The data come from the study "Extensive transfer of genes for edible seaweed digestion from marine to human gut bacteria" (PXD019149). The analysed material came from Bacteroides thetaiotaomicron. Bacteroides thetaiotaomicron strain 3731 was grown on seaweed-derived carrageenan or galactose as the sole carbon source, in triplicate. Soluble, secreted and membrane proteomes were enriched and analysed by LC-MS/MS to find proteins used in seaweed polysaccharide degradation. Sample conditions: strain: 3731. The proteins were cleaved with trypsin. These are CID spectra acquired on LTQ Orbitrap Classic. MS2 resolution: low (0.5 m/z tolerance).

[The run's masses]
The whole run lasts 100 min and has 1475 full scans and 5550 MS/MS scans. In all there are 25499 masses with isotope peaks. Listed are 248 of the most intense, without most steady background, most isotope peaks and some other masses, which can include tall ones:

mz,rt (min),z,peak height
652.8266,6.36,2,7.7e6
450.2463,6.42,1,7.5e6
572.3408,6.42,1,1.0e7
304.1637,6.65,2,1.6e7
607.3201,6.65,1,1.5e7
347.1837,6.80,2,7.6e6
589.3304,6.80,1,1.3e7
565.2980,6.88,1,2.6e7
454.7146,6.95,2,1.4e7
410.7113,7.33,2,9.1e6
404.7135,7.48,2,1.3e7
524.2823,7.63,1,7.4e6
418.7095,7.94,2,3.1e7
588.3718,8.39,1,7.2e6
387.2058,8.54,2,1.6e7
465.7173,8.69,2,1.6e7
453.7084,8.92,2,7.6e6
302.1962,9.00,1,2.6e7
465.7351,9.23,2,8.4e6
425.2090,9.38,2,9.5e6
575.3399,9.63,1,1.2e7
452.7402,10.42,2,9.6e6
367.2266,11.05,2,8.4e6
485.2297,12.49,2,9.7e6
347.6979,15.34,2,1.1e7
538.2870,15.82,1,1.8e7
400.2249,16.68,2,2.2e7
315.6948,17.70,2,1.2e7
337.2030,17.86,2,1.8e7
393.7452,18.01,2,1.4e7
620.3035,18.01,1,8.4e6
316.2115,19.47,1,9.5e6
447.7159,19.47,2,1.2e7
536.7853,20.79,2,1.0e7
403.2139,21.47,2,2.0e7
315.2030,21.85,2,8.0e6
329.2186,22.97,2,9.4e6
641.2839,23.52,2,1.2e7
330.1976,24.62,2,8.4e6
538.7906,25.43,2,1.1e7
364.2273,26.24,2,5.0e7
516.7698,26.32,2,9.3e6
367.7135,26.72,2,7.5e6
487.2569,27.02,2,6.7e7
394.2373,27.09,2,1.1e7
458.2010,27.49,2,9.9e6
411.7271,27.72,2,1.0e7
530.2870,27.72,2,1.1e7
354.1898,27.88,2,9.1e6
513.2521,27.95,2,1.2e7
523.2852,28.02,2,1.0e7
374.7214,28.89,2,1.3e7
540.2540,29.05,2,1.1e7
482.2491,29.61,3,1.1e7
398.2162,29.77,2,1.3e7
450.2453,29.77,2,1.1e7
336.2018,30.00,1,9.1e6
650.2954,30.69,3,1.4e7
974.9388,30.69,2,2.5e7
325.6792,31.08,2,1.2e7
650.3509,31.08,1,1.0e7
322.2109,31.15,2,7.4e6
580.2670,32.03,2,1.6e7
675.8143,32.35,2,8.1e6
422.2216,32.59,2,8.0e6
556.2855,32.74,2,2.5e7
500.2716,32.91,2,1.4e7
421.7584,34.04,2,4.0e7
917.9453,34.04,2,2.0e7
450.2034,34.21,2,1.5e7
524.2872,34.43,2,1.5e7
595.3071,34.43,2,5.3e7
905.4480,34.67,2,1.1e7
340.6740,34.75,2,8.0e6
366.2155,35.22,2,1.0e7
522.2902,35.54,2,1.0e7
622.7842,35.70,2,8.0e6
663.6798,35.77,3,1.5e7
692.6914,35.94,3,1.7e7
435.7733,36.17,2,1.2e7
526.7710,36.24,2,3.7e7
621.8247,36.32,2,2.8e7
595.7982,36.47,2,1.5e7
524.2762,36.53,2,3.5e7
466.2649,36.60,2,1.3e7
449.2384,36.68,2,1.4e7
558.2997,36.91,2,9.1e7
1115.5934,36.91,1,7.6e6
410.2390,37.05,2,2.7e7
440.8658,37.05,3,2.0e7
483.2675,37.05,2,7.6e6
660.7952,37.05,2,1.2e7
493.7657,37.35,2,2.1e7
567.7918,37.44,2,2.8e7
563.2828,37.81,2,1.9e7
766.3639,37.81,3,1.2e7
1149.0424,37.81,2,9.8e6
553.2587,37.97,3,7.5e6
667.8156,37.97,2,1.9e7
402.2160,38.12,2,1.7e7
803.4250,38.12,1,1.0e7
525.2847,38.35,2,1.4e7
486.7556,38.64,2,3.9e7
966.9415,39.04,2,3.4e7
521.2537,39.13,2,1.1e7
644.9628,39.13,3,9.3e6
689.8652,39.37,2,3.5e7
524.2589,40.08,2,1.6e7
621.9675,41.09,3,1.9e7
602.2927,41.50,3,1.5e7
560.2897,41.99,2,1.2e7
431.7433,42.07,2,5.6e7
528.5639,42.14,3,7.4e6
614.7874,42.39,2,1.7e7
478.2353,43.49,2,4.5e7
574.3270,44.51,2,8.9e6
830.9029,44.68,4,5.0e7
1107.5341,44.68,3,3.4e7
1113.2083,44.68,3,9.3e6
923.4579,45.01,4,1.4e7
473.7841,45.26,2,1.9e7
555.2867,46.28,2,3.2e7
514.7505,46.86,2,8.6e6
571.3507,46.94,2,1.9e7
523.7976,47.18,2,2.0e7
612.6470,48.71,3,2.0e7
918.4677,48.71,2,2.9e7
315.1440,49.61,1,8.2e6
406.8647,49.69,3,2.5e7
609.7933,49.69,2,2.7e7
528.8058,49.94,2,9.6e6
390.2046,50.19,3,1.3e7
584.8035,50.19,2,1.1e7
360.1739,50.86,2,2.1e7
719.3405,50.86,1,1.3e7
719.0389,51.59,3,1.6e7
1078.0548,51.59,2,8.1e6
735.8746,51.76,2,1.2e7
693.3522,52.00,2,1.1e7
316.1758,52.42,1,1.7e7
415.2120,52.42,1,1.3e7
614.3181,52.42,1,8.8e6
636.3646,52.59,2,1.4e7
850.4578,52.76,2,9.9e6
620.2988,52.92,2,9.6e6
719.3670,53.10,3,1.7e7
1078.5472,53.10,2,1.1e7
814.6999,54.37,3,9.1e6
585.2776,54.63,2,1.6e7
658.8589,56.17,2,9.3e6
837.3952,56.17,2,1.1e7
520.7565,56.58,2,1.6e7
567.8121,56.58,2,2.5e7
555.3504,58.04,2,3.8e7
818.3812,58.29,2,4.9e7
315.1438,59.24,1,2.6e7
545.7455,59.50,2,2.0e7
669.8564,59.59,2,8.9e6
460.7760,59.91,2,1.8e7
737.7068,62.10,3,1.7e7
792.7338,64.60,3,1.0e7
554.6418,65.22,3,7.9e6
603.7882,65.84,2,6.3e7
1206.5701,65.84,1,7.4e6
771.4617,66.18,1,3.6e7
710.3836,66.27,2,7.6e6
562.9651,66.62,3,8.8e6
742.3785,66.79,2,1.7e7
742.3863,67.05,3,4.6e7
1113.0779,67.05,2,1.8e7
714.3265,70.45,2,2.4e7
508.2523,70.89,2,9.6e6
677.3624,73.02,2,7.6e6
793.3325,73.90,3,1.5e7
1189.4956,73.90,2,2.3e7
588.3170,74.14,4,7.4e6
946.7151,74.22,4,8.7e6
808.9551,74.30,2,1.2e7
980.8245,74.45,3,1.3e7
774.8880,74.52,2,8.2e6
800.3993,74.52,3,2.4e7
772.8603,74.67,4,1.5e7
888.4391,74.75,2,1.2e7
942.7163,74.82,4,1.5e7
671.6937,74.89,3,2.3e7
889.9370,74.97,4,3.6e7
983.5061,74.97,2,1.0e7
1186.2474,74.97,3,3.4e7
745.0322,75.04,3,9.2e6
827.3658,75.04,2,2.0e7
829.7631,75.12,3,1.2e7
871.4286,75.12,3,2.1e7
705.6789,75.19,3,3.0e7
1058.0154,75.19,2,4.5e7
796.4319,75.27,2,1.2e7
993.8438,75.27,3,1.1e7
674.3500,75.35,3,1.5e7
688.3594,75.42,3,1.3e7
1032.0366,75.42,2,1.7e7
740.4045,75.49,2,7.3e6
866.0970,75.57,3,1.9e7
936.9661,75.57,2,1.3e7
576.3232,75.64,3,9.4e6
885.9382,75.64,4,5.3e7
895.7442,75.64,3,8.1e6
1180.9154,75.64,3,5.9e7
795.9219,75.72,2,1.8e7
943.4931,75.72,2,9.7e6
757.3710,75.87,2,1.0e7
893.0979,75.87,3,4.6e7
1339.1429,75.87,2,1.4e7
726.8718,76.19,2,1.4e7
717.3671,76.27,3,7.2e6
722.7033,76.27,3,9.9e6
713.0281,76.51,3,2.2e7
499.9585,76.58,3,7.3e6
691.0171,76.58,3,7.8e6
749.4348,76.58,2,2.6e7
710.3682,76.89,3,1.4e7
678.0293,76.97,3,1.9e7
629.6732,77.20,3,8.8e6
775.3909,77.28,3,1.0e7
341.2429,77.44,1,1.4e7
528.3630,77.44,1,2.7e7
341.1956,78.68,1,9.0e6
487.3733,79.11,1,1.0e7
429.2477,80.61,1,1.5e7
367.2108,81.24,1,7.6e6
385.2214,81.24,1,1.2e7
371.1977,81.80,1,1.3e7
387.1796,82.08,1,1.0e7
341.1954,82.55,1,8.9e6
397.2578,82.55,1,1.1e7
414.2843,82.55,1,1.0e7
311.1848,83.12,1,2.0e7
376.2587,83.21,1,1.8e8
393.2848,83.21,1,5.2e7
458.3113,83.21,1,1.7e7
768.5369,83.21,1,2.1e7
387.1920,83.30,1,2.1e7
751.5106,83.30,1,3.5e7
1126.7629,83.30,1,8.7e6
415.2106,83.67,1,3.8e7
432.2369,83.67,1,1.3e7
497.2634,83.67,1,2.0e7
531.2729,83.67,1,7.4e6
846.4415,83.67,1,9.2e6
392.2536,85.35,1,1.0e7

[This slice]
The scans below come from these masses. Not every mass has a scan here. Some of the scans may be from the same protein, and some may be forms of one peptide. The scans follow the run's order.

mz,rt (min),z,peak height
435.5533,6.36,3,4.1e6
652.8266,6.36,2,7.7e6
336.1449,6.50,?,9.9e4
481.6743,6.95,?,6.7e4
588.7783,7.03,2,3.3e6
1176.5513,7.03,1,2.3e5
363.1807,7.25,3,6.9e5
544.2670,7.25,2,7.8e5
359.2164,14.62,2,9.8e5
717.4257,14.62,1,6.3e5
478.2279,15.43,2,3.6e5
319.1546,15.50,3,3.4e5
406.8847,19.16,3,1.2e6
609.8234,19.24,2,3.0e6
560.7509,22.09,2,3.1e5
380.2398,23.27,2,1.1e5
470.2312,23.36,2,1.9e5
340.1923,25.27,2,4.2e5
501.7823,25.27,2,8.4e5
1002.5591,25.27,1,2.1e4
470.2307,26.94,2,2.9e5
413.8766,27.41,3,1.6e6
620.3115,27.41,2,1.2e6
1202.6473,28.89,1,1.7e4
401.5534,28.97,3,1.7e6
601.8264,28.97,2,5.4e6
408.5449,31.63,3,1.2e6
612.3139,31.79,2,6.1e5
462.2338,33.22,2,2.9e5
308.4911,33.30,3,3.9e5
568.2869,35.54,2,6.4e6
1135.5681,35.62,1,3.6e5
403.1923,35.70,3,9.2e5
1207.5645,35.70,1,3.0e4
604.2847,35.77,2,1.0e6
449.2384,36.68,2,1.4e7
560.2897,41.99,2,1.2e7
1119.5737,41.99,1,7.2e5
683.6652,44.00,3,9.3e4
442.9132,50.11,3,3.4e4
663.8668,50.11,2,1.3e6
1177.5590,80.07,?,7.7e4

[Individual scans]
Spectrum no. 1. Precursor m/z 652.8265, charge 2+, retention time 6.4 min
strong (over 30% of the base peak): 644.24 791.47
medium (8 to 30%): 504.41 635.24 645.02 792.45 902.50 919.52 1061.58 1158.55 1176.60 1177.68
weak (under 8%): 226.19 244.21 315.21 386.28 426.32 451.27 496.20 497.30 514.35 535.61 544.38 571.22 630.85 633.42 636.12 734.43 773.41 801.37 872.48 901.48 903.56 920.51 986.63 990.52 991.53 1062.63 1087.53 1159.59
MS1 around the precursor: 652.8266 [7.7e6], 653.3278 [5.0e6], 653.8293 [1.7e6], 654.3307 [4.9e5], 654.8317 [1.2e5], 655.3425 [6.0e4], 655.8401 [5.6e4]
Annotation: 504.41 y5; 633.42 y6; 734.43 y7; 791.47 y8; 919.52 y9; 990.52 y10; 1061.58 y11; 1176.60 y12; 244.21 b2; 315.21 b3; 386.28 b4; 514.35 b5; 801.37 b8; 872.48 b9; 986.63 b10; 1087.53 b11; 1158.55 b12; 901.48 y9-18; 902.50 y9-17; 451.27 y9-18^2; 226.19 b2-18; 497.30 b5-17; 644.24 precursor-18^2; 792.45 y8 13C; 903.56 y9-17 13C; 920.51 y9 13C; 991.53 y10 13C; 1062.63 y11 13C; 1177.68 y12 13C
Ranked matches:
1. KDAAQGTEANTAK, 99%
From: DUF4890 domain-containing protein (K0H07_01870, A0AAW4Z2D2)

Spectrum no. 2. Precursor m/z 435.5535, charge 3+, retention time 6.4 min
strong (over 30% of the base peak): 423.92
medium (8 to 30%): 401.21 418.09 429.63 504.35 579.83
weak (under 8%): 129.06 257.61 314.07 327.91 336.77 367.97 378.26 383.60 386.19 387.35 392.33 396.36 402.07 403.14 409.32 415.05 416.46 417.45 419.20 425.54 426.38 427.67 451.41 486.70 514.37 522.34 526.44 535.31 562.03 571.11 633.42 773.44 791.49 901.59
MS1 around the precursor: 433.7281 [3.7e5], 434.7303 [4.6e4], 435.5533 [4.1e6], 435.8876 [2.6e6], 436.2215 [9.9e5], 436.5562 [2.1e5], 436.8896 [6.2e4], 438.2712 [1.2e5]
Same neutral mass as scan 1, in a different charge state and at about the same time. The peaks in common include scan 1's b4, b5, y5, y6 and y8.
Annotation: 504.35 y5; 633.42 y6; 791.49 y8; 386.19 b4; 514.37 b5; 336.77 b7^2; 401.21 b8^2; 387.35 y8-18^2; 451.41 y9-18^2; 327.91 b7-18^2; 392.33 b8-18^2; 579.83 b12^2 or y12-18^2; 429.63 precursor-18^3
Ranked matches:
1. KDAAQGTEANTAK, 99%
From: DUF4890 domain-containing protein (K0H07_01870, A0AAW4Z2D2)

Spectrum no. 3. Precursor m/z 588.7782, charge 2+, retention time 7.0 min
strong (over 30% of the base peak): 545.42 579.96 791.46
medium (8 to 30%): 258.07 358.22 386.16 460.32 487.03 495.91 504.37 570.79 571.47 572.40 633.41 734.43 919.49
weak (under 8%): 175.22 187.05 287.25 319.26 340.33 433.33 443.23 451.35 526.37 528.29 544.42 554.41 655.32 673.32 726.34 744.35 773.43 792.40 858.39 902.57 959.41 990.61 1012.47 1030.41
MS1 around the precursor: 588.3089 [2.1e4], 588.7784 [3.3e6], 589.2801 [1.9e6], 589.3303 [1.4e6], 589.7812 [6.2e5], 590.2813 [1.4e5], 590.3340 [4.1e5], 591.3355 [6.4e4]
Against scan 1, the neutral mass is about 128.10 Da lighter. The peaks in common include scan 1's y5, y6, y7, y8, y9 and y10. Moved by the same mass: that scan's b3 to 187.05 (b2 here), b4 to 258.07 (b3 here), b5 to 386.16 (b4 here), b8 to 673.32 (b7 here), b9 to 744.35 (b8 here).
Annotation: 319.26 y3; 433.33 y4; 504.37 y5; 633.41 y6; 734.43 y7; 791.46 y8; 919.49 y9; 460.32 y9^2; 990.61 y10; 495.91 y10^2; 187.05 b2; 258.07 b3; 386.16 b4; 443.23 b5; 544.42 b6; 673.32 b7; 744.35 b8; 858.39 b9; 959.41 b10; 1030.41 b11; 773.43 y8-18; 902.57 y9-17; 451.35 y9-18^2; 487.03 y10-18^2; 526.37 b6-18; 655.32 b7-18; 726.34 b8-18; 1012.47 b11-18; 358.22 a4; 579.96 precursor-18^2; 792.40 y8 13C
Ranked matches:
1. DAAQGTEANTAK, 99%
From: DUF4890 domain-containing protein (K0H07_01870, A0AAW4Z2D2)

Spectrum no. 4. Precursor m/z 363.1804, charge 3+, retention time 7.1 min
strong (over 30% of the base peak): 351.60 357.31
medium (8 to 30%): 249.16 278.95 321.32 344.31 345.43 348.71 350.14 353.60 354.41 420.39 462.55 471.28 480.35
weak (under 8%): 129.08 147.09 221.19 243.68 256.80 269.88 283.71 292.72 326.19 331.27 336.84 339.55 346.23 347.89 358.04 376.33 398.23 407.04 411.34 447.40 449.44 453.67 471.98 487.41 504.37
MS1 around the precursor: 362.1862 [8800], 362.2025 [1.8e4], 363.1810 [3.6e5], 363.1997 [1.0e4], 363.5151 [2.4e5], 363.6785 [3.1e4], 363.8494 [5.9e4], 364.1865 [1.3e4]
Annotation: 147.09 y1; 376.33 y3; 504.37 y4; 321.32 y5^2; 420.39 y7^2; 249.16 b2; 350.14 b3; 471.28 b8^2; 221.19 a2
Ranked matches:
1. (pyro)-QHTPHQTQK, 99%
From: DUF4890 domain-containing protein (K0H07_01870, A0AAW4Z2D2)

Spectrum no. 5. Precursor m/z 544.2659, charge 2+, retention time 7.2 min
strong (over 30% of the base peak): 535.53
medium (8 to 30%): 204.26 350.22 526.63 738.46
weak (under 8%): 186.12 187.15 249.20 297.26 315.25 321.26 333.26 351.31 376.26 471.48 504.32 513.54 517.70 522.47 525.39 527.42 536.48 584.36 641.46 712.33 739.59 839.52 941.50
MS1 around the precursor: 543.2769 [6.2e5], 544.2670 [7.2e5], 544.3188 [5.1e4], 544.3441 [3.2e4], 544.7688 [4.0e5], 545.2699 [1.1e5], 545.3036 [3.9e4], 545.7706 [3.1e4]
The same neutral mass as scan 4, at another charge and at about the same time. The peaks in common include that scan's b2, b3, y3 and y4.
Annotation: 376.26 y3; 504.32 y4; 738.46 y6; 839.52 y7; 249.20 b2; 350.22 b3; 584.36 b5; 941.50 b8; 333.26 b3-17; 535.53 precursor-18^2; 351.31 b3 13C; 739.59 y6 13C
Ranked matches:
1. (pyro)-QHTPHQTQK, 99%
From: DUF4890 domain-containing protein (K0H07_01870, A0AAW4Z2D2)

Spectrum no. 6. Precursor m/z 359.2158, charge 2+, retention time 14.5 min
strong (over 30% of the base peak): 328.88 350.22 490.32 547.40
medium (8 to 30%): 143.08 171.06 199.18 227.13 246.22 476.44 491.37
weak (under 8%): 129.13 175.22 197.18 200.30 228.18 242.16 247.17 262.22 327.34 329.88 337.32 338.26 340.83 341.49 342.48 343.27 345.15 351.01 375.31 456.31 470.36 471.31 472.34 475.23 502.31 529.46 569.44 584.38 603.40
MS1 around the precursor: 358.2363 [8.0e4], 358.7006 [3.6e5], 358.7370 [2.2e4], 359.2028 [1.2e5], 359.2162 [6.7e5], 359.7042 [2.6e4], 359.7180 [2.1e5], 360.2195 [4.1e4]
Annotation: 175.22 y1; 262.22 y2; 375.31 y3; 476.44 y4; 547.40 y5; 171.06 b2; 242.16 b3; 343.27 b4; 456.31 b5; 529.46 y5-18; 143.08 a2; 350.22 precursor-18^2
Ranked matches:
1. AVATISR, 99%
From: Large ribosomal subunit protein uL5 (rplE, Q8A488)

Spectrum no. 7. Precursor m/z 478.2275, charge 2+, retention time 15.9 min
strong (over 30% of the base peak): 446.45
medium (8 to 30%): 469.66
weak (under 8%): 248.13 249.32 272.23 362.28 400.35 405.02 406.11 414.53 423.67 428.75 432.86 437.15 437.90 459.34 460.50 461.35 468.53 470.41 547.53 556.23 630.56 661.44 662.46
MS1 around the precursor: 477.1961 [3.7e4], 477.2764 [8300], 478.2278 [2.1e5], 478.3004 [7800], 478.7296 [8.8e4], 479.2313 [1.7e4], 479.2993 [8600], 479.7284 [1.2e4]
Annotation: 272.23 y2; 400.35 y3; 661.44 y5; 556.23 b4; 662.46 y5 13C
Ranked matches:
1. M(ox)M(ox)NFKPR, 90%
From: DUF4890 domain-containing protein (K0H07_01870, A0AAW4Z2D2)

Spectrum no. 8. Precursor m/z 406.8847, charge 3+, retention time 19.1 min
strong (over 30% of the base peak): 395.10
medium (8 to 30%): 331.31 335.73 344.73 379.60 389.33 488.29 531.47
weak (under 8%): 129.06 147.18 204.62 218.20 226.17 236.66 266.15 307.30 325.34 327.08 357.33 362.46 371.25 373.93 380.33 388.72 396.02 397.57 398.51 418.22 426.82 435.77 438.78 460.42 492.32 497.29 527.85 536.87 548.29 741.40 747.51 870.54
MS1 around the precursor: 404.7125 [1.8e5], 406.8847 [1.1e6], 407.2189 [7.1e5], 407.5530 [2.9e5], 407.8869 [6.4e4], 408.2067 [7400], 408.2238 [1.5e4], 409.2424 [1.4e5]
Annotation: 218.20 y2; 331.31 y3; 460.42 y4; 531.47 y5; 747.51 y7; 497.29 y9^2; 226.17 b2; 325.34 b3; 344.73 b6^2; 438.78 y8-18^2; 488.29 y9-18^2; 335.73 b6-18^2; 371.25 b7-18^2; 435.77 b8-18^2; 492.32 b9-18^2; 527.85 b10-18^2
Ranked matches:
1. KPVM(ox)TDAEIAK, 99%
From: DUF4890 domain-containing protein (K0H07_01870, A0AAW4Z2D2)

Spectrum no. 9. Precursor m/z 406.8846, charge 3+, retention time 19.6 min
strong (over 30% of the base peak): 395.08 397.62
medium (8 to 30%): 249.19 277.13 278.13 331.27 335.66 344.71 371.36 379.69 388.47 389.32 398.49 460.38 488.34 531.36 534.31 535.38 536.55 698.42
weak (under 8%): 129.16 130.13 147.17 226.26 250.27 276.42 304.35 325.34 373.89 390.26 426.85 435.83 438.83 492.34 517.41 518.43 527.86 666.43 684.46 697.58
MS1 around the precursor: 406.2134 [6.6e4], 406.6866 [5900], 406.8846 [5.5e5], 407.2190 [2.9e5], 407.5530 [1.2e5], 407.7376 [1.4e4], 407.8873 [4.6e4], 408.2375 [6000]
The same precursor as scan 8. The peaks in common include scan 8's b2, b3, b6^2, y3, y4 and y5.
Annotation: 147.17 y1; 331.27 y3; 460.38 y4; 531.36 y5; 226.26 b2; 325.34 b3; 344.71 b6^2; 129.16 y1-18; 438.83 y8-18^2; 488.34 y9-18^2; 371.36 b7-18^2; 435.83 b8-18^2; 492.34 b9-18^2; 527.86 b10-18^2
Ranked matches:
1. KPVM(ox)TDAEIAK, 99%
From: DUF4890 domain-containing protein (K0H07_01870, A0AAW4Z2D2)

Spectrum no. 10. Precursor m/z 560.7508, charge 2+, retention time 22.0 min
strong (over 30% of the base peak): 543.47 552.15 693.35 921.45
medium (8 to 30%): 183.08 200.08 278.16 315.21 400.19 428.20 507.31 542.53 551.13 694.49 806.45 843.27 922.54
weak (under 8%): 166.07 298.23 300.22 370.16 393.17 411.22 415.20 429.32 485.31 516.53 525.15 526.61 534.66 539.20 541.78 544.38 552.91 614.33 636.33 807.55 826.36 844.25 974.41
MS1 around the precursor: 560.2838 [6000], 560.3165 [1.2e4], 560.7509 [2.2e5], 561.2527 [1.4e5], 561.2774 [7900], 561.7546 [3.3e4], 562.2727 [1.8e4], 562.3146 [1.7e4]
Annotation: 278.16 y2; 393.17 y3; 507.31 y4; 636.33 y5; 693.35 y6; 806.45 y7; 921.45 y8; 200.08 b2; 315.21 b3; 428.20 b4; 485.31 b5; 614.33 b6; 843.27 b8; 974.41 b9; 183.08 b2-17; 298.23 b3-17; 411.22 b4-17; 826.36 b8-17; 400.19 a4; 552.15 precursor-18^2; 429.32 b4 13C; 694.49 y6 13C; 807.55 y7 13C; 844.25 b8 13C; 922.54 y8 13C
Ranked matches:
1. AQDLGENDMK, 99%
From: DUF3828 domain-containing protein (KHY35_17905, A0A943DRS7)

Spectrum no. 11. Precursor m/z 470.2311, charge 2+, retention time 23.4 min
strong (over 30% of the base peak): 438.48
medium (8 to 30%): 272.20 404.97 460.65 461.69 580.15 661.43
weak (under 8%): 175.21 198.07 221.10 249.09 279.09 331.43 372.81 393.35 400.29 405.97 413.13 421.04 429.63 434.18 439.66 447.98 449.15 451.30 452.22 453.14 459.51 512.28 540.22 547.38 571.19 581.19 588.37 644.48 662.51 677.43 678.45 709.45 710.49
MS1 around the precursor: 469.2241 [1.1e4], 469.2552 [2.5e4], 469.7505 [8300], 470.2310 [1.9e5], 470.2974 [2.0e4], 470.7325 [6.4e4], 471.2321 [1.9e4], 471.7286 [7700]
Compared with scan 7, the neutral mass is about 15.99 Da lighter. The peaks in common include scan 7's y2, y3 and y5. Moved by the same mass: scan 7's b4 to 540.22.
Annotation: 175.21 y1; 272.20 y2; 400.29 y3; 547.38 y4; 661.43 y5; 404.97 y6^2; 279.09 b2; 540.22 b4; 662.51 y5 13C
Ranked matches:
1. MM(ox)NFKPR, 80%
2. M(ox)MNFKPR, 20%
Localization is not certain.
From: DUF4890 domain-containing protein (K0H07_01870, A0AAW4Z2D2)

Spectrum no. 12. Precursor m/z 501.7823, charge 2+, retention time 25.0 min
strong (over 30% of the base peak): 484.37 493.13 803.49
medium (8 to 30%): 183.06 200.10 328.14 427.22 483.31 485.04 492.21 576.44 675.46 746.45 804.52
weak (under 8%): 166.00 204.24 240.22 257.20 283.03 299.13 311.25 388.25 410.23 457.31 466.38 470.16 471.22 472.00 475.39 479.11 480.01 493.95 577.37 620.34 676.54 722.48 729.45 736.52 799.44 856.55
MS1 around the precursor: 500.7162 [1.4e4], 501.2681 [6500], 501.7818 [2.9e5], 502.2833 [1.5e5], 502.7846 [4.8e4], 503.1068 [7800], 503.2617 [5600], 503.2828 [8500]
Annotation: 204.24 y2; 388.25 y4; 475.39 y5; 576.44 y6; 675.46 y7; 746.45 y8; 803.49 y9; 466.38 y10^2; 200.10 b2; 257.20 b3; 328.14 b4; 427.22 b5; 799.44 b9; 856.55 b10; 457.31 y5-18; 729.45 y8-17; 183.06 b2-17; 240.22 b3-17; 311.25 b4-17; 410.23 b5-17; 493.13 precursor-18^2; 577.37 y6 13C; 676.54 y7 13C; 804.52 y9 13C
Ranked matches:
1. AQGAVTSALGK, 99%
From: LemA family protein (DW780_17645, A0A0P0FT99)

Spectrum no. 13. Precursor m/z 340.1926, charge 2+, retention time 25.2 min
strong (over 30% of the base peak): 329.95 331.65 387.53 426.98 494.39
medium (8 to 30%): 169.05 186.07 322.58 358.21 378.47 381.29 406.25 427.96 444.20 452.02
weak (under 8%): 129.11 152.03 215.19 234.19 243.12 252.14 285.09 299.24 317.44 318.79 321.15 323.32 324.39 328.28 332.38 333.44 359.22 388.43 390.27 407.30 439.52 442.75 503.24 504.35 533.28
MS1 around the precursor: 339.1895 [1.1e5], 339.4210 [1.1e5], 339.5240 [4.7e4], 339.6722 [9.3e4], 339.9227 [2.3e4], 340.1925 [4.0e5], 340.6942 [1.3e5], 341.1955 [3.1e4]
Annotation: 381.29 y3; 494.39 y4; 186.07 b3; 299.24 b4; 533.28 b6; 331.65 precursor-18^2
Ranked matches:
1. GGALAYK, 30%
From: RagB/SusD family nutrient uptake outer membrane protein (KQP74_23165, A0AB38UD05), if the peptide is right

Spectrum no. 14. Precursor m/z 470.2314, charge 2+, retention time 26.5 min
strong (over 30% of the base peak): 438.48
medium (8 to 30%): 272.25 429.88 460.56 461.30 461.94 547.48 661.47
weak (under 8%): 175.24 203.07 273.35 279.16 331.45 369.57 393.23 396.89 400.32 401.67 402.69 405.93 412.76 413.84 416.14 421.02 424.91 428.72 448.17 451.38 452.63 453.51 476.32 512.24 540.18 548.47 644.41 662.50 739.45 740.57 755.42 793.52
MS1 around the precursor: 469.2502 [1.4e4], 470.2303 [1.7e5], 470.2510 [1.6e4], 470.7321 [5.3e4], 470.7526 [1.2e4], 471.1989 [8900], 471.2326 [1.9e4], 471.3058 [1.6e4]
Compared with scan 7, the neutral mass is about 15.99 Da lighter. Recurring here: that scan's y2, y3 and y5. Moved by the same mass: scan 7's b4 to 540.18.
Annotation: 175.24 y1; 272.25 y2; 400.32 y3; 547.48 y4; 661.47 y5; 331.45 y5^2; 396.89 y6^2; 279.16 b2; 393.23 b3; 540.18 b4; 644.41 y5-17; 461.30 precursor-18^2; 548.47 y4 13C; 662.50 y5 13C
Ranked matches:
1. M(ox)MNFKPR, 90%
2. MM(ox)NFKPR, 10%
Localization is not certain.
From: DUF4890 domain-containing protein (K0H07_01870, A0AAW4Z2D2)

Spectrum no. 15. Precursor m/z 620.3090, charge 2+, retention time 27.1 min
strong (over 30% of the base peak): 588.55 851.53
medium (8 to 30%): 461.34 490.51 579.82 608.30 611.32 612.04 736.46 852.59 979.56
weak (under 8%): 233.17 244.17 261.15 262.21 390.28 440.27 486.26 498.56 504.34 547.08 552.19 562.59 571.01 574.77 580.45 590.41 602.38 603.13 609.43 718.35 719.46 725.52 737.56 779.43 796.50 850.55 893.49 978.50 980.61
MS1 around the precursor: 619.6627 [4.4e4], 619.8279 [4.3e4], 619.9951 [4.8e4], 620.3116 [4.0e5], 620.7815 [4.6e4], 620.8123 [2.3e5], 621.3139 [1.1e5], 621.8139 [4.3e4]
Annotation: 262.21 y2; 390.28 y3; 461.34 y4; 608.30 y5; 736.46 y6; 851.53 y7; 979.56 y8; 490.51 y8^2; 547.08 y9^2; 261.15 b2; 504.34 b4; 779.43 b6; 850.55 b7; 978.50 b8; 590.41 y5-18; 719.46 y6-17; 486.26 b4-18; 233.17 a2; 611.32 precursor-18^2; 609.43 y5 13C; 737.56 y6 13C; 852.59 y7 13C; 980.61 y8 13C
Ranked matches:
1. M(ox)LKDQFAQSR, 99%
From: DUF4890 domain-containing protein (K0H07_01870, A0AAW4Z2D2)

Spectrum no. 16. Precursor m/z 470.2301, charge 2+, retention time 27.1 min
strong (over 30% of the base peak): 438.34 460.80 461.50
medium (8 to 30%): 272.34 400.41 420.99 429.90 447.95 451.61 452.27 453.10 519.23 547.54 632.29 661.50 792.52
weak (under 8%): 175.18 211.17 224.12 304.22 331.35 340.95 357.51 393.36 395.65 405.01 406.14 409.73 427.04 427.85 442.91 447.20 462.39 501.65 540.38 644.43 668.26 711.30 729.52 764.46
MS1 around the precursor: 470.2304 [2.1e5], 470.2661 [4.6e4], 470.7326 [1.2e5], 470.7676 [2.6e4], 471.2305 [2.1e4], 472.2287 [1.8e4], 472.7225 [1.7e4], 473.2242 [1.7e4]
Same precursor as scan 14. Recurring here: scan 14's b3, b4, y1, y2, y3, y4, y5 and y5^2.
Annotation: 175.18 y1; 272.34 y2; 400.41 y3; 547.54 y4; 661.50 y5; 331.35 y5^2; 792.52 y6; 393.36 b3; 540.38 b4; 644.43 y5-17; 461.50 precursor-18^2
Ranked matches:
1. M(ox)MNFKPR, 60%
2. MM(ox)NFKPR, 35%
Localization is not certain.
From: DUF4890 domain-containing protein (K0H07_01870, A0AAW4Z2D2)

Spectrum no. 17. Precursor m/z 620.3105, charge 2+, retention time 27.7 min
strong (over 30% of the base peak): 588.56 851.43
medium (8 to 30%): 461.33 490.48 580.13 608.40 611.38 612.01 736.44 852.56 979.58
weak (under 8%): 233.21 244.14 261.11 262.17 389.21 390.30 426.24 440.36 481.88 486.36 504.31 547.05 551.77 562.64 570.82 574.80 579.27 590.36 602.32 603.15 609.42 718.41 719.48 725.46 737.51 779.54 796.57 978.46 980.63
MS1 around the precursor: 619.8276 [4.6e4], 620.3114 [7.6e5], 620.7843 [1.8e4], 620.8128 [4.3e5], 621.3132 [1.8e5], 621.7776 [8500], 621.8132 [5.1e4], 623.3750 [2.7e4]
The same precursor as scan 15. The peaks in common include scan 15's y3, y4, y5, y6, y7, y8, y8^2 and y9^2.
Annotation: 262.17 y2; 390.30 y3; 461.33 y4; 608.40 y5; 736.44 y6; 851.43 y7; 979.58 y8; 490.48 y8^2; 547.05 y9^2; 261.11 b2; 504.31 b4; 779.54 b6; 590.36 y5-18; 718.41 y6-18; 719.48 y6-17; 233.21 a2; 611.38 precursor-18^2; 609.42 y5 13C; 737.51 y6 13C; 852.56 y7 13C; 980.63 y8 13C
Ranked matches:
1. M(ox)LKDQFAQSR, 99%
From: DUF4890 domain-containing protein (K0H07_01870, A0AAW4Z2D2)

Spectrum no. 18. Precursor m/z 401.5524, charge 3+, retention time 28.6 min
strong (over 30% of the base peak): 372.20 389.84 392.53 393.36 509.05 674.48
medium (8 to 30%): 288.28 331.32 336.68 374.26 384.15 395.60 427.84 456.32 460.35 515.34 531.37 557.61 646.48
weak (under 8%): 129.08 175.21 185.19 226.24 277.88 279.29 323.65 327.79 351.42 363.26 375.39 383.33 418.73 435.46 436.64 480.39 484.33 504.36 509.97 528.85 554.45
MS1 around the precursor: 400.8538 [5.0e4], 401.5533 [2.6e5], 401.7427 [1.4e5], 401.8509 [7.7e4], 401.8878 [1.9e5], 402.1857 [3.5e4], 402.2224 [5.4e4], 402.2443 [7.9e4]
Compared with scan 9, this peptide measures about 16.00 Da lighter. Shared peaks include scan 9's b2, y3, y4 and y5. Shifted by that mass, divided by the ion's charge: that scan's b6^2 to 336.68.
Annotation: 331.32 y3; 460.35 y4; 531.37 y5; 646.48 y6; 323.65 y6^2; 374.26 y7^2; 226.24 b2; 456.32 b4; 279.29 b5^2; 336.68 b6^2; 372.20 b7^2; 363.26 b7-18^2; 427.84 b8-18^2; 484.33 b9-18^2; 395.60 precursor-18^3
Ranked matches:
1. KPVMTDAEIAK, 99%
From: DUF4890 domain-containing protein (K0H07_01870, A0AAW4Z2D2)

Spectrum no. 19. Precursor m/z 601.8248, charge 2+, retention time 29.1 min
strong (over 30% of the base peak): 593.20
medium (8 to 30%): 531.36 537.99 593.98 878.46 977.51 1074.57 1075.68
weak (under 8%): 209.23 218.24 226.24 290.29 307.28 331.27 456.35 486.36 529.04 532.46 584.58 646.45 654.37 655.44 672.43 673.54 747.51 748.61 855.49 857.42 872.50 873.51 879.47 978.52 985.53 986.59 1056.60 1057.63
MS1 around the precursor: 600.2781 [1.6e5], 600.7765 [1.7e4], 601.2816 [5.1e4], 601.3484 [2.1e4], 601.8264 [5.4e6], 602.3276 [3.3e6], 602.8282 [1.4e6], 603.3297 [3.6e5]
Same neutral mass as scan 18, at another charge and at about the same time. Recurring here: scan 18's b2, b4, y3, y5 and y6.
Annotation: 218.24 y2; 331.27 y3; 531.36 y5; 646.45 y6; 747.51 y7; 878.46 y8; 977.51 y9; 1074.57 y10; 537.99 y10^2; 226.24 b2; 456.35 b4; 672.43 b6; 872.50 b8; 985.53 b9; 209.23 b2-17; 307.28 b3-18; 654.37 b6-18; 855.49 b8-17; 593.20 precursor-18^2; 532.46 y5 13C; 673.54 b6 13C; 748.61 y7 13C; 873.51 b8 13C; 879.47 y8 13C; 978.52 y9 13C; 986.59 b9 13C; 1075.68 y10 13C
Ranked matches:
1. KPVMTDAEIAK, 99%
From: DUF4890 domain-containing protein (K0H07_01870, A0AAW4Z2D2)

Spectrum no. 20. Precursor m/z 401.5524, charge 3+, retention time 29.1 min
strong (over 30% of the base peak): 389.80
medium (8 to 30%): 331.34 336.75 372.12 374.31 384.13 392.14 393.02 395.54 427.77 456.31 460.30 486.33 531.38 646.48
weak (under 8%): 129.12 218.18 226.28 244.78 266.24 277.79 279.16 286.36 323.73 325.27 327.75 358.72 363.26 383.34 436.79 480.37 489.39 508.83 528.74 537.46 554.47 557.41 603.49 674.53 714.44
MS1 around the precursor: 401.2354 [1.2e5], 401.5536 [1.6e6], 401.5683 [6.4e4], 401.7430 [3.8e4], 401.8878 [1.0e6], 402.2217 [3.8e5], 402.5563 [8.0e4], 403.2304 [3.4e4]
Same precursor as scan 18. The peaks in common include that scan's b6^2, b7^2, y3, y4, y5, y6, y6^2 and y7^2.
Annotation: 218.18 y2; 331.34 y3; 460.30 y4; 531.38 y5; 266.24 y5^2; 646.48 y6; 323.73 y6^2; 374.31 y7^2; 489.39 y9^2; 226.28 b2; 325.27 b3; 456.31 b4; 557.41 b5; 279.16 b5^2; 336.75 b6^2; 372.12 b7^2; 436.79 b8^2; 129.12 y1-18; 327.75 b6-18^2; 363.26 b7-18^2; 427.77 b8-18^2; 395.54 precursor-18^3
Ranked matches:
1. KPVMTDAEIAK, 99%
From: DUF4890 domain-containing protein (K0H07_01870, A0AAW4Z2D2)

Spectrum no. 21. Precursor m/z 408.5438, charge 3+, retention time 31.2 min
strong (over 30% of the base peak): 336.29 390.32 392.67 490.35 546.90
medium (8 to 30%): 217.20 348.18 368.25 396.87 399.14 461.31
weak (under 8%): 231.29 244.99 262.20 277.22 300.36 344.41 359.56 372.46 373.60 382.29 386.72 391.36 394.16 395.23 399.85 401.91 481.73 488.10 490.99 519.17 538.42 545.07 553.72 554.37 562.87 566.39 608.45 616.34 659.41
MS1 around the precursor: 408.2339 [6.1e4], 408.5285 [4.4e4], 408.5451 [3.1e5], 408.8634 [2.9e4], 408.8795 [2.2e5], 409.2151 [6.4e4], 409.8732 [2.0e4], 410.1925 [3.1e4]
Relative to scan 15, this peptide measures about 15.99 Da lighter. Shared peaks include scan 15's y2, y3, y4, y5, y8^2 and y9^2.
Annotation: 262.20 y2; 390.32 y3; 461.31 y4; 608.45 y5; 490.35 y8^2; 546.90 y9^2; 616.34 b5; 382.29 b6^2; 217.20 a2; 391.36 y3 13C
Ranked matches:
1. MLKDQFAQSR, 99%
From: DUF4890 domain-containing protein (K0H07_01870, A0AAW4Z2D2)

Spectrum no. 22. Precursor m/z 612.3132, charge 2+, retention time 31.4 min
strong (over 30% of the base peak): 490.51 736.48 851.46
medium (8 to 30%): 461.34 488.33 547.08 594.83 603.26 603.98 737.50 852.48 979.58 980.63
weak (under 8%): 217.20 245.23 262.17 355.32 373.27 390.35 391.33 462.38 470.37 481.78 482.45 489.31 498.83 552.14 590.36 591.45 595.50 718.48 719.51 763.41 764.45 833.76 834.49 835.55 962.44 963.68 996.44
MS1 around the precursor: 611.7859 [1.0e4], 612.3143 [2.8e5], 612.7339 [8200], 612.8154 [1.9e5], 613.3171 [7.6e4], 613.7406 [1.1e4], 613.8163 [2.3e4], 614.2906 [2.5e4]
Same neutral mass as scan 21, at another charge and at about the same time. Shared peaks include that scan's y2, y3, y4, y8^2 and y9^2.
Annotation: 262.17 y2; 390.35 y3; 461.34 y4; 736.48 y6; 851.46 y7; 979.58 y8; 490.51 y8^2; 547.08 y9^2; 488.33 b4; 763.41 b6; 590.36 y5-18; 591.45 y5-17; 718.48 y6-18; 719.51 y6-17; 355.32 b3-18; 470.37 b4-18; 217.20 a2; 603.26 precursor-18^2; 391.33 y3 13C; 462.38 y4 13C; 489.31 b4 13C; 737.50 y6 13C; 764.45 b6 13C; 852.48 y7 13C; 980.63 y8 13C
Ranked matches:
1. MLKDQFAQSR, 99%
From: DUF4890 domain-containing protein (K0H07_01870, A0AAW4Z2D2)

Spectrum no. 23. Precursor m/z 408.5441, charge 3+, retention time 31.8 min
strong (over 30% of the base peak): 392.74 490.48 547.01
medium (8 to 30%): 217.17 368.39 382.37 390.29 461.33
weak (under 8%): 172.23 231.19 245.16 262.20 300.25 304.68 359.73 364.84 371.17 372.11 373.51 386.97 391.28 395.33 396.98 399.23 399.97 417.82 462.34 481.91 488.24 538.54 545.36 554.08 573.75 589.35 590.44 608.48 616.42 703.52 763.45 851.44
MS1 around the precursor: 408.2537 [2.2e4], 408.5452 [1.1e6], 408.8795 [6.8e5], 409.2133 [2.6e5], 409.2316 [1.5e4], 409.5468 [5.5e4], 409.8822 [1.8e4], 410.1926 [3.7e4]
Same precursor as scan 21. Recurring here: scan 21's b5, b6^2, y2, y3, y4, y5, y8^2 and y9^2.
Annotation: 262.20 y2; 390.29 y3; 461.33 y4; 231.19 y4^2; 608.48 y5; 304.68 y5^2; 851.44 y7; 490.48 y8^2; 547.01 y9^2; 616.42 b5; 763.45 b6; 382.37 b6^2; 359.73 y6-18^2; 217.17 a2; 391.28 y3 13C; 462.34 y4 13C
Ranked matches:
1. MLKDQFAQSR, 99%
From: DUF4890 domain-containing protein (K0H07_01870, A0AAW4Z2D2)

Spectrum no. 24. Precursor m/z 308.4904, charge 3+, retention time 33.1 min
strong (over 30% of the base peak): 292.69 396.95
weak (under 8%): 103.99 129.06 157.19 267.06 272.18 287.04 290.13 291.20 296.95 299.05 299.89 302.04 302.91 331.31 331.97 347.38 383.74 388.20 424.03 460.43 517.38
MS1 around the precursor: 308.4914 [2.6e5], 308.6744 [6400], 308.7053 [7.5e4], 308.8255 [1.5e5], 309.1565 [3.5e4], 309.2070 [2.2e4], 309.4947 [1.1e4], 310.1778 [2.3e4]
Against scan 14, this peptide measures about 16.00 Da lighter. Recurring here: scan 14's y2, y5^2 and y6^2.
Annotation: 272.18 y2; 331.31 y5^2; 396.95 y6^2
Ranked matches:
1. MMNFKPR, 80%
From: DUF4890 domain-containing protein (K0H07_01870, A0AAW4Z2D2), if the peptide is right

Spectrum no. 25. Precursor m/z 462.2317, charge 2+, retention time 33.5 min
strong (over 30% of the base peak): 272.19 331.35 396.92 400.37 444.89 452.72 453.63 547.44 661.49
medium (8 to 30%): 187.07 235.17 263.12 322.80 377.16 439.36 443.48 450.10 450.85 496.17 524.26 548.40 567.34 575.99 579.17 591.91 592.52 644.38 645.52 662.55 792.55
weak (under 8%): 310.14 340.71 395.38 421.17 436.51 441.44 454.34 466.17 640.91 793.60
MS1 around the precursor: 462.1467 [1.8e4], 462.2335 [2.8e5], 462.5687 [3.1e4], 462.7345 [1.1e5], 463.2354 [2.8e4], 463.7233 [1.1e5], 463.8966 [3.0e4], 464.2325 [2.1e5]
Compared with scan 14, the neutral mass is about 16.00 Da lighter. Recurring here: that scan's y2, y3, y4, y5, y5^2 and y6^2. Shifted by that mass: scan 14's b2 to 263.12, b3 to 377.16, b4 to 524.26.
Annotation: 272.19 y2; 400.37 y3; 547.44 y4; 661.49 y5; 331.35 y5^2; 792.55 y6; 396.92 y6^2; 263.12 b2; 377.16 b3; 524.26 b4; 644.38 y5-17; 235.17 a2; 453.63 precursor-18^2; 548.40 y4 13C; 645.52 y5-17 13C; 662.55 y5 13C; 793.60 y6 13C
Ranked matches:
1. MMNFKPR, 99%
From: DUF4890 domain-containing protein (K0H07_01870, A0AAW4Z2D2)

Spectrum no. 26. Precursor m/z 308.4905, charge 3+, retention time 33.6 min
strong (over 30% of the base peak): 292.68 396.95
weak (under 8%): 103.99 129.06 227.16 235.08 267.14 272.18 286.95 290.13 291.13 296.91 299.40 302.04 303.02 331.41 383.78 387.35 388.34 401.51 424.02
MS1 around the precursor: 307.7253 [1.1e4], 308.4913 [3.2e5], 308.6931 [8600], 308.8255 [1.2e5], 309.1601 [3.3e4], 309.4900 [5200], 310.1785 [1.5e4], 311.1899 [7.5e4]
Same neutral mass as scan 25, at another charge and at about the same time. The peaks in common include that scan's y2, y5^2 and y6^2.
Annotation: 272.18 y2; 331.41 y5^2; 396.95 y6^2
Ranked matches:
1. MMNFKPR, 75%
From: DUF4890 domain-containing protein (K0H07_01870, A0AAW4Z2D2), if the peptide is right

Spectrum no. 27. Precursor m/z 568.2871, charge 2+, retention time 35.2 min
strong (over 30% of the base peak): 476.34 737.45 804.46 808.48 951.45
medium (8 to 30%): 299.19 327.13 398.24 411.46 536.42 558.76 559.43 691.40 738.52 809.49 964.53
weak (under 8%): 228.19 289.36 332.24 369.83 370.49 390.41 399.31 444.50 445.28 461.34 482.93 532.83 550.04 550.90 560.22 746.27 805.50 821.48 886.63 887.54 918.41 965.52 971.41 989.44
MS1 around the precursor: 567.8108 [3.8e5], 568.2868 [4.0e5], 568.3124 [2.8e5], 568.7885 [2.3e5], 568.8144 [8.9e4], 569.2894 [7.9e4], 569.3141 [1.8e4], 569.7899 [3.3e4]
Annotation: 289.36 y3; 390.41 y4; 461.34 y5; 691.40 y7; 804.46 y8; 951.45 y9; 476.34 y9^2; 532.83 y10^2; 332.24 b3; 445.28 b4; 746.27 b7; 918.41 b9; 989.44 b10; 971.41 b10-18; 559.43 precursor-18^2; 805.50 y8 13C
Ranked matches:
1. ALM(ox)LDDATAAK, 99%
From: DUF4890 domain-containing protein (K0H07_01870, A0AAW4Z2D2)

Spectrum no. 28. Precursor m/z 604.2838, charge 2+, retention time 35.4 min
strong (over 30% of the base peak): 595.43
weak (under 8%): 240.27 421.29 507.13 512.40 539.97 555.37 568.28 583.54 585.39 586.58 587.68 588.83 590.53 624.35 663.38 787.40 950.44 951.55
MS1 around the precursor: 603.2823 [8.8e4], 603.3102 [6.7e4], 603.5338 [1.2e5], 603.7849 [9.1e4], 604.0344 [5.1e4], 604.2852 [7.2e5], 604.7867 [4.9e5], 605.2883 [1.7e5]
Annotation: 787.40 y6; 950.44 y7; 595.43 precursor-18^2; 951.55 y7 13C
Ranked matches:
1. EKYYNEFSK, 99%
From: DUF4890 domain-containing protein (K0H07_01870, A0AAW4Z2D2)

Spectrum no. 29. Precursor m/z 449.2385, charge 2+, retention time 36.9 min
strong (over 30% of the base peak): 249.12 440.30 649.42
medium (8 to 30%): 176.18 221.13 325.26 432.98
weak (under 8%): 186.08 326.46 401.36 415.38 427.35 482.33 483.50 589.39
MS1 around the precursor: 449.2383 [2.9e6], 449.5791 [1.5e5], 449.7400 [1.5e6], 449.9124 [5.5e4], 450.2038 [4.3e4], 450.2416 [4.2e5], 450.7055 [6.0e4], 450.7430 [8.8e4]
Annotation: 649.42 y5; 325.26 y5^2; 249.12 b2; 221.13 a2; 440.30 precursor-18^2
Ranked matches:
1. FTPIYEK, 60%
From: DUF4890 domain-containing protein (K0H07_01870, A0AAW4Z2D2), if the peptide is right

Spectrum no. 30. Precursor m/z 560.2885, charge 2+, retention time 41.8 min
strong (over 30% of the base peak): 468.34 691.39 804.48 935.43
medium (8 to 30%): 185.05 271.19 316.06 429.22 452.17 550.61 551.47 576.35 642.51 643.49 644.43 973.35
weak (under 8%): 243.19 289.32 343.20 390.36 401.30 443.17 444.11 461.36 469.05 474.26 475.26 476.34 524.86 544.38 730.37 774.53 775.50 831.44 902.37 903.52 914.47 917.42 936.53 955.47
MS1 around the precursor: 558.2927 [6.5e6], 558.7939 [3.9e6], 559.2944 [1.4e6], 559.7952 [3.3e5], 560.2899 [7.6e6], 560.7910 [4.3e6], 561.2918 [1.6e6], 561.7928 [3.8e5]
Compared with scan 27, this peptide measures about 16.00 Da lighter. Shared peaks include scan 27's y3, y4, y5, y7 and y8. Moved by the same mass: scan 27's b3 to 316.06, b4 to 429.22, b7 to 730.37, b9 to 902.37, b10 to 973.35.
Annotation: 289.32 y3; 390.36 y4; 461.36 y5; 576.35 y6; 691.39 y7; 804.48 y8; 935.43 y9; 468.34 y9^2; 524.86 y10^2; 185.05 b2; 316.06 b3; 429.22 b4; 544.38 b5; 730.37 b7; 831.44 b8; 902.37 b9; 973.35 b10; 271.19 y3-18; 443.17 y5-18; 917.42 y9-18; 955.47 b10-18; 401.30 a4; 444.11 y5-18 13C; 936.53 y9 13C
Ranked matches:
1. ALMLDDATAAK, 99%
From: DUF4890 domain-containing protein (K0H07_01870, A0AAW4Z2D2)

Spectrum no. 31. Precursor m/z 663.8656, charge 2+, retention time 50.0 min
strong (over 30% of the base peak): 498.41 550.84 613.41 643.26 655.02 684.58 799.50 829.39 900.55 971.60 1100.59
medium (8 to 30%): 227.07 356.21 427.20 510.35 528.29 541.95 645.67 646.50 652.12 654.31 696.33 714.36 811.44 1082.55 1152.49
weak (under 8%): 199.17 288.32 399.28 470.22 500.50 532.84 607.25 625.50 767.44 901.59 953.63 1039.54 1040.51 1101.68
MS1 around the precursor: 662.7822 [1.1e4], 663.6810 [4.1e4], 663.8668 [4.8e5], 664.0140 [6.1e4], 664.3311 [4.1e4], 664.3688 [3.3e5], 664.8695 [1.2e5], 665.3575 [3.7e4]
Annotation: 288.32 y2; 498.41 y4; 613.41 y5; 684.58 y6; 799.50 y7; 900.55 y8; 971.60 y9; 1100.59 y10; 550.84 y10^2; 607.25 y11^2; 227.07 b2; 356.21 b3; 427.20 b4; 528.29 b5; 643.26 b6; 714.36 b7; 829.39 b8; 1039.54 b10; 1152.49 b11; 953.63 y9-18; 1082.55 y10-18; 541.95 y10-18^2; 510.35 b5-18; 625.50 b6-18; 696.33 b7-18; 811.44 b8-18; 199.17 a2; 399.28 a4; 500.50 a5; 655.02 precursor-18^2; 901.59 y8 13C; 1101.68 y10 13C
Ranked matches:
1. LIEATDADPIIR, 99%
From: DUF3828 domain-containing protein (KHY35_17905, A0A943DRS7)

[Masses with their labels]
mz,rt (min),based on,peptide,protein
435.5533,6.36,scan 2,KDAAQGTEANTAK,DUF4890 domain-containing protein (A0AAW4Z2D2)
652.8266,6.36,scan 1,KDAAQGTEANTAK,DUF4890 domain-containing protein (A0AAW4Z2D2)
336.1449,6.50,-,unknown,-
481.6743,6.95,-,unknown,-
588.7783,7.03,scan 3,DAAQGTEANTAK,DUF4890 domain-containing protein (A0AAW4Z2D2)
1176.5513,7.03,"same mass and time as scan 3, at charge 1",DAAQGTEANTAK,DUF4890 domain-containing protein (A0AAW4Z2D2)
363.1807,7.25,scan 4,(pyro)-QHTPHQTQK,DUF4890 domain-containing protein (A0AAW4Z2D2)
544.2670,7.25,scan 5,(pyro)-QHTPHQTQK,DUF4890 domain-containing protein (A0AAW4Z2D2)
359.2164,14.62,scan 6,AVATISR,rplE
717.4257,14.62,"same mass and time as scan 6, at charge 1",AVATISR,rplE
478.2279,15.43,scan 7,M(ox)M(ox)NFKPR,DUF4890 domain-containing protein (A0AAW4Z2D2)
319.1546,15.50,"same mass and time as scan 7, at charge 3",M(ox)M(ox)NFKPR,DUF4890 domain-containing protein (A0AAW4Z2D2)
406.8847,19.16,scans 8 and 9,KPVM(ox)TDAEIAK,DUF4890 domain-containing protein (A0AAW4Z2D2)
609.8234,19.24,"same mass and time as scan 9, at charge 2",KPVM(ox)TDAEIAK,DUF4890 domain-containing protein (A0AAW4Z2D2)
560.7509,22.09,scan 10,AQDLGENDMK,DUF3828 domain-containing protein (A0A943DRS7)
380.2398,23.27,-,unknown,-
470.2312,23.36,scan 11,MM(ox)NFKPR (site uncertain),DUF4890 domain-containing protein (A0AAW4Z2D2)
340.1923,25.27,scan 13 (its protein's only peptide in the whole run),GGALAYK (only a guess),"RagB/SusD family nutrient uptake outer membrane protein (A0AB38UD05), if the peptide is right (rests on one peptide)"
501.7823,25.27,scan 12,AQGAVTSALGK,LemA family protein (A0A0P0FT99)
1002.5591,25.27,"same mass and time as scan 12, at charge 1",AQGAVTSALGK,LemA family protein (A0A0P0FT99)
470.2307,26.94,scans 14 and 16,M(ox)MNFKPR (site uncertain),DUF4890 domain-containing protein (A0AAW4Z2D2)
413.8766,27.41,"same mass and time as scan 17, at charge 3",M(ox)LKDQFAQSR,DUF4890 domain-containing protein (A0AAW4Z2D2)
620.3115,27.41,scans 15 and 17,M(ox)LKDQFAQSR,DUF4890 domain-containing protein (A0AAW4Z2D2)
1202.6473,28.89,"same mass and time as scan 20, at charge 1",KPVMTDAEIAK,DUF4890 domain-containing protein (A0AAW4Z2D2)
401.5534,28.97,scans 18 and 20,KPVMTDAEIAK,DUF4890 domain-containing protein (A0AAW4Z2D2)
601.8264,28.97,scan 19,KPVMTDAEIAK,DUF4890 domain-containing protein (A0AAW4Z2D2)
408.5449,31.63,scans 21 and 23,MLKDQFAQSR,DUF4890 domain-containing protein (A0AAW4Z2D2)
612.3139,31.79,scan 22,MLKDQFAQSR,DUF4890 domain-containing protein (A0AAW4Z2D2)
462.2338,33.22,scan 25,MMNFKPR,DUF4890 domain-containing protein (A0AAW4Z2D2)
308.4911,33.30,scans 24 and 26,MMNFKPR (uncertain),"DUF4890 domain-containing protein (A0AAW4Z2D2), if the peptide is right"
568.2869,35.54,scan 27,ALM(ox)LDDATAAK,DUF4890 domain-containing protein (A0AAW4Z2D2)
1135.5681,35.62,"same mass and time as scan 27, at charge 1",ALM(ox)LDDATAAK,DUF4890 domain-containing protein (A0AAW4Z2D2)
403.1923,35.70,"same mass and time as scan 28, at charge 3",EKYYNEFSK,DUF4890 domain-containing protein (A0AAW4Z2D2)
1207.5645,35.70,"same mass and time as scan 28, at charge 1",EKYYNEFSK,DUF4890 domain-containing protein (A0AAW4Z2D2)
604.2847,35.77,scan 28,EKYYNEFSK,DUF4890 domain-containing protein (A0AAW4Z2D2)
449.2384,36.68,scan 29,FTPIYEK (uncertain),"DUF4890 domain-containing protein (A0AAW4Z2D2), if the peptide is right"
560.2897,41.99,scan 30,ALMLDDATAAK,DUF4890 domain-containing protein (A0AAW4Z2D2)
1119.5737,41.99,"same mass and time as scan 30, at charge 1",ALMLDDATAAK,DUF4890 domain-containing protein (A0AAW4Z2D2)
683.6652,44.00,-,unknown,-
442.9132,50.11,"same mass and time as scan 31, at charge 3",LIEATDADPIIR,DUF3828 domain-containing protein (A0A943DRS7)
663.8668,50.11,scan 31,LIEATDADPIIR,DUF3828 domain-containing protein (A0A943DRS7)
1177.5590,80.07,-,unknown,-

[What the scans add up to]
- Scans 1, 2, 3, 4, 5, 7, 8, 9, 11, 14, 15, 16, 17, 18, 19, 20, 21, 22, 23, 25, 27, 28 and 30: 8 peptides of DUF4890 domain-containing protein (K0H07_01870, A0AAW4Z2D2). These scans cover residues 51-61, 78-84, 87-99, 103-123, 130-138 and 186-194 of its 194 residues. Scans 24, 26 and 29 may belong here too.
- Scans 10 and 31: 2 peptides of DUF3828 domain-containing protein (KHY35_17905, A0A943DRS7). These scans cover residues 96-117 of its 167 residues.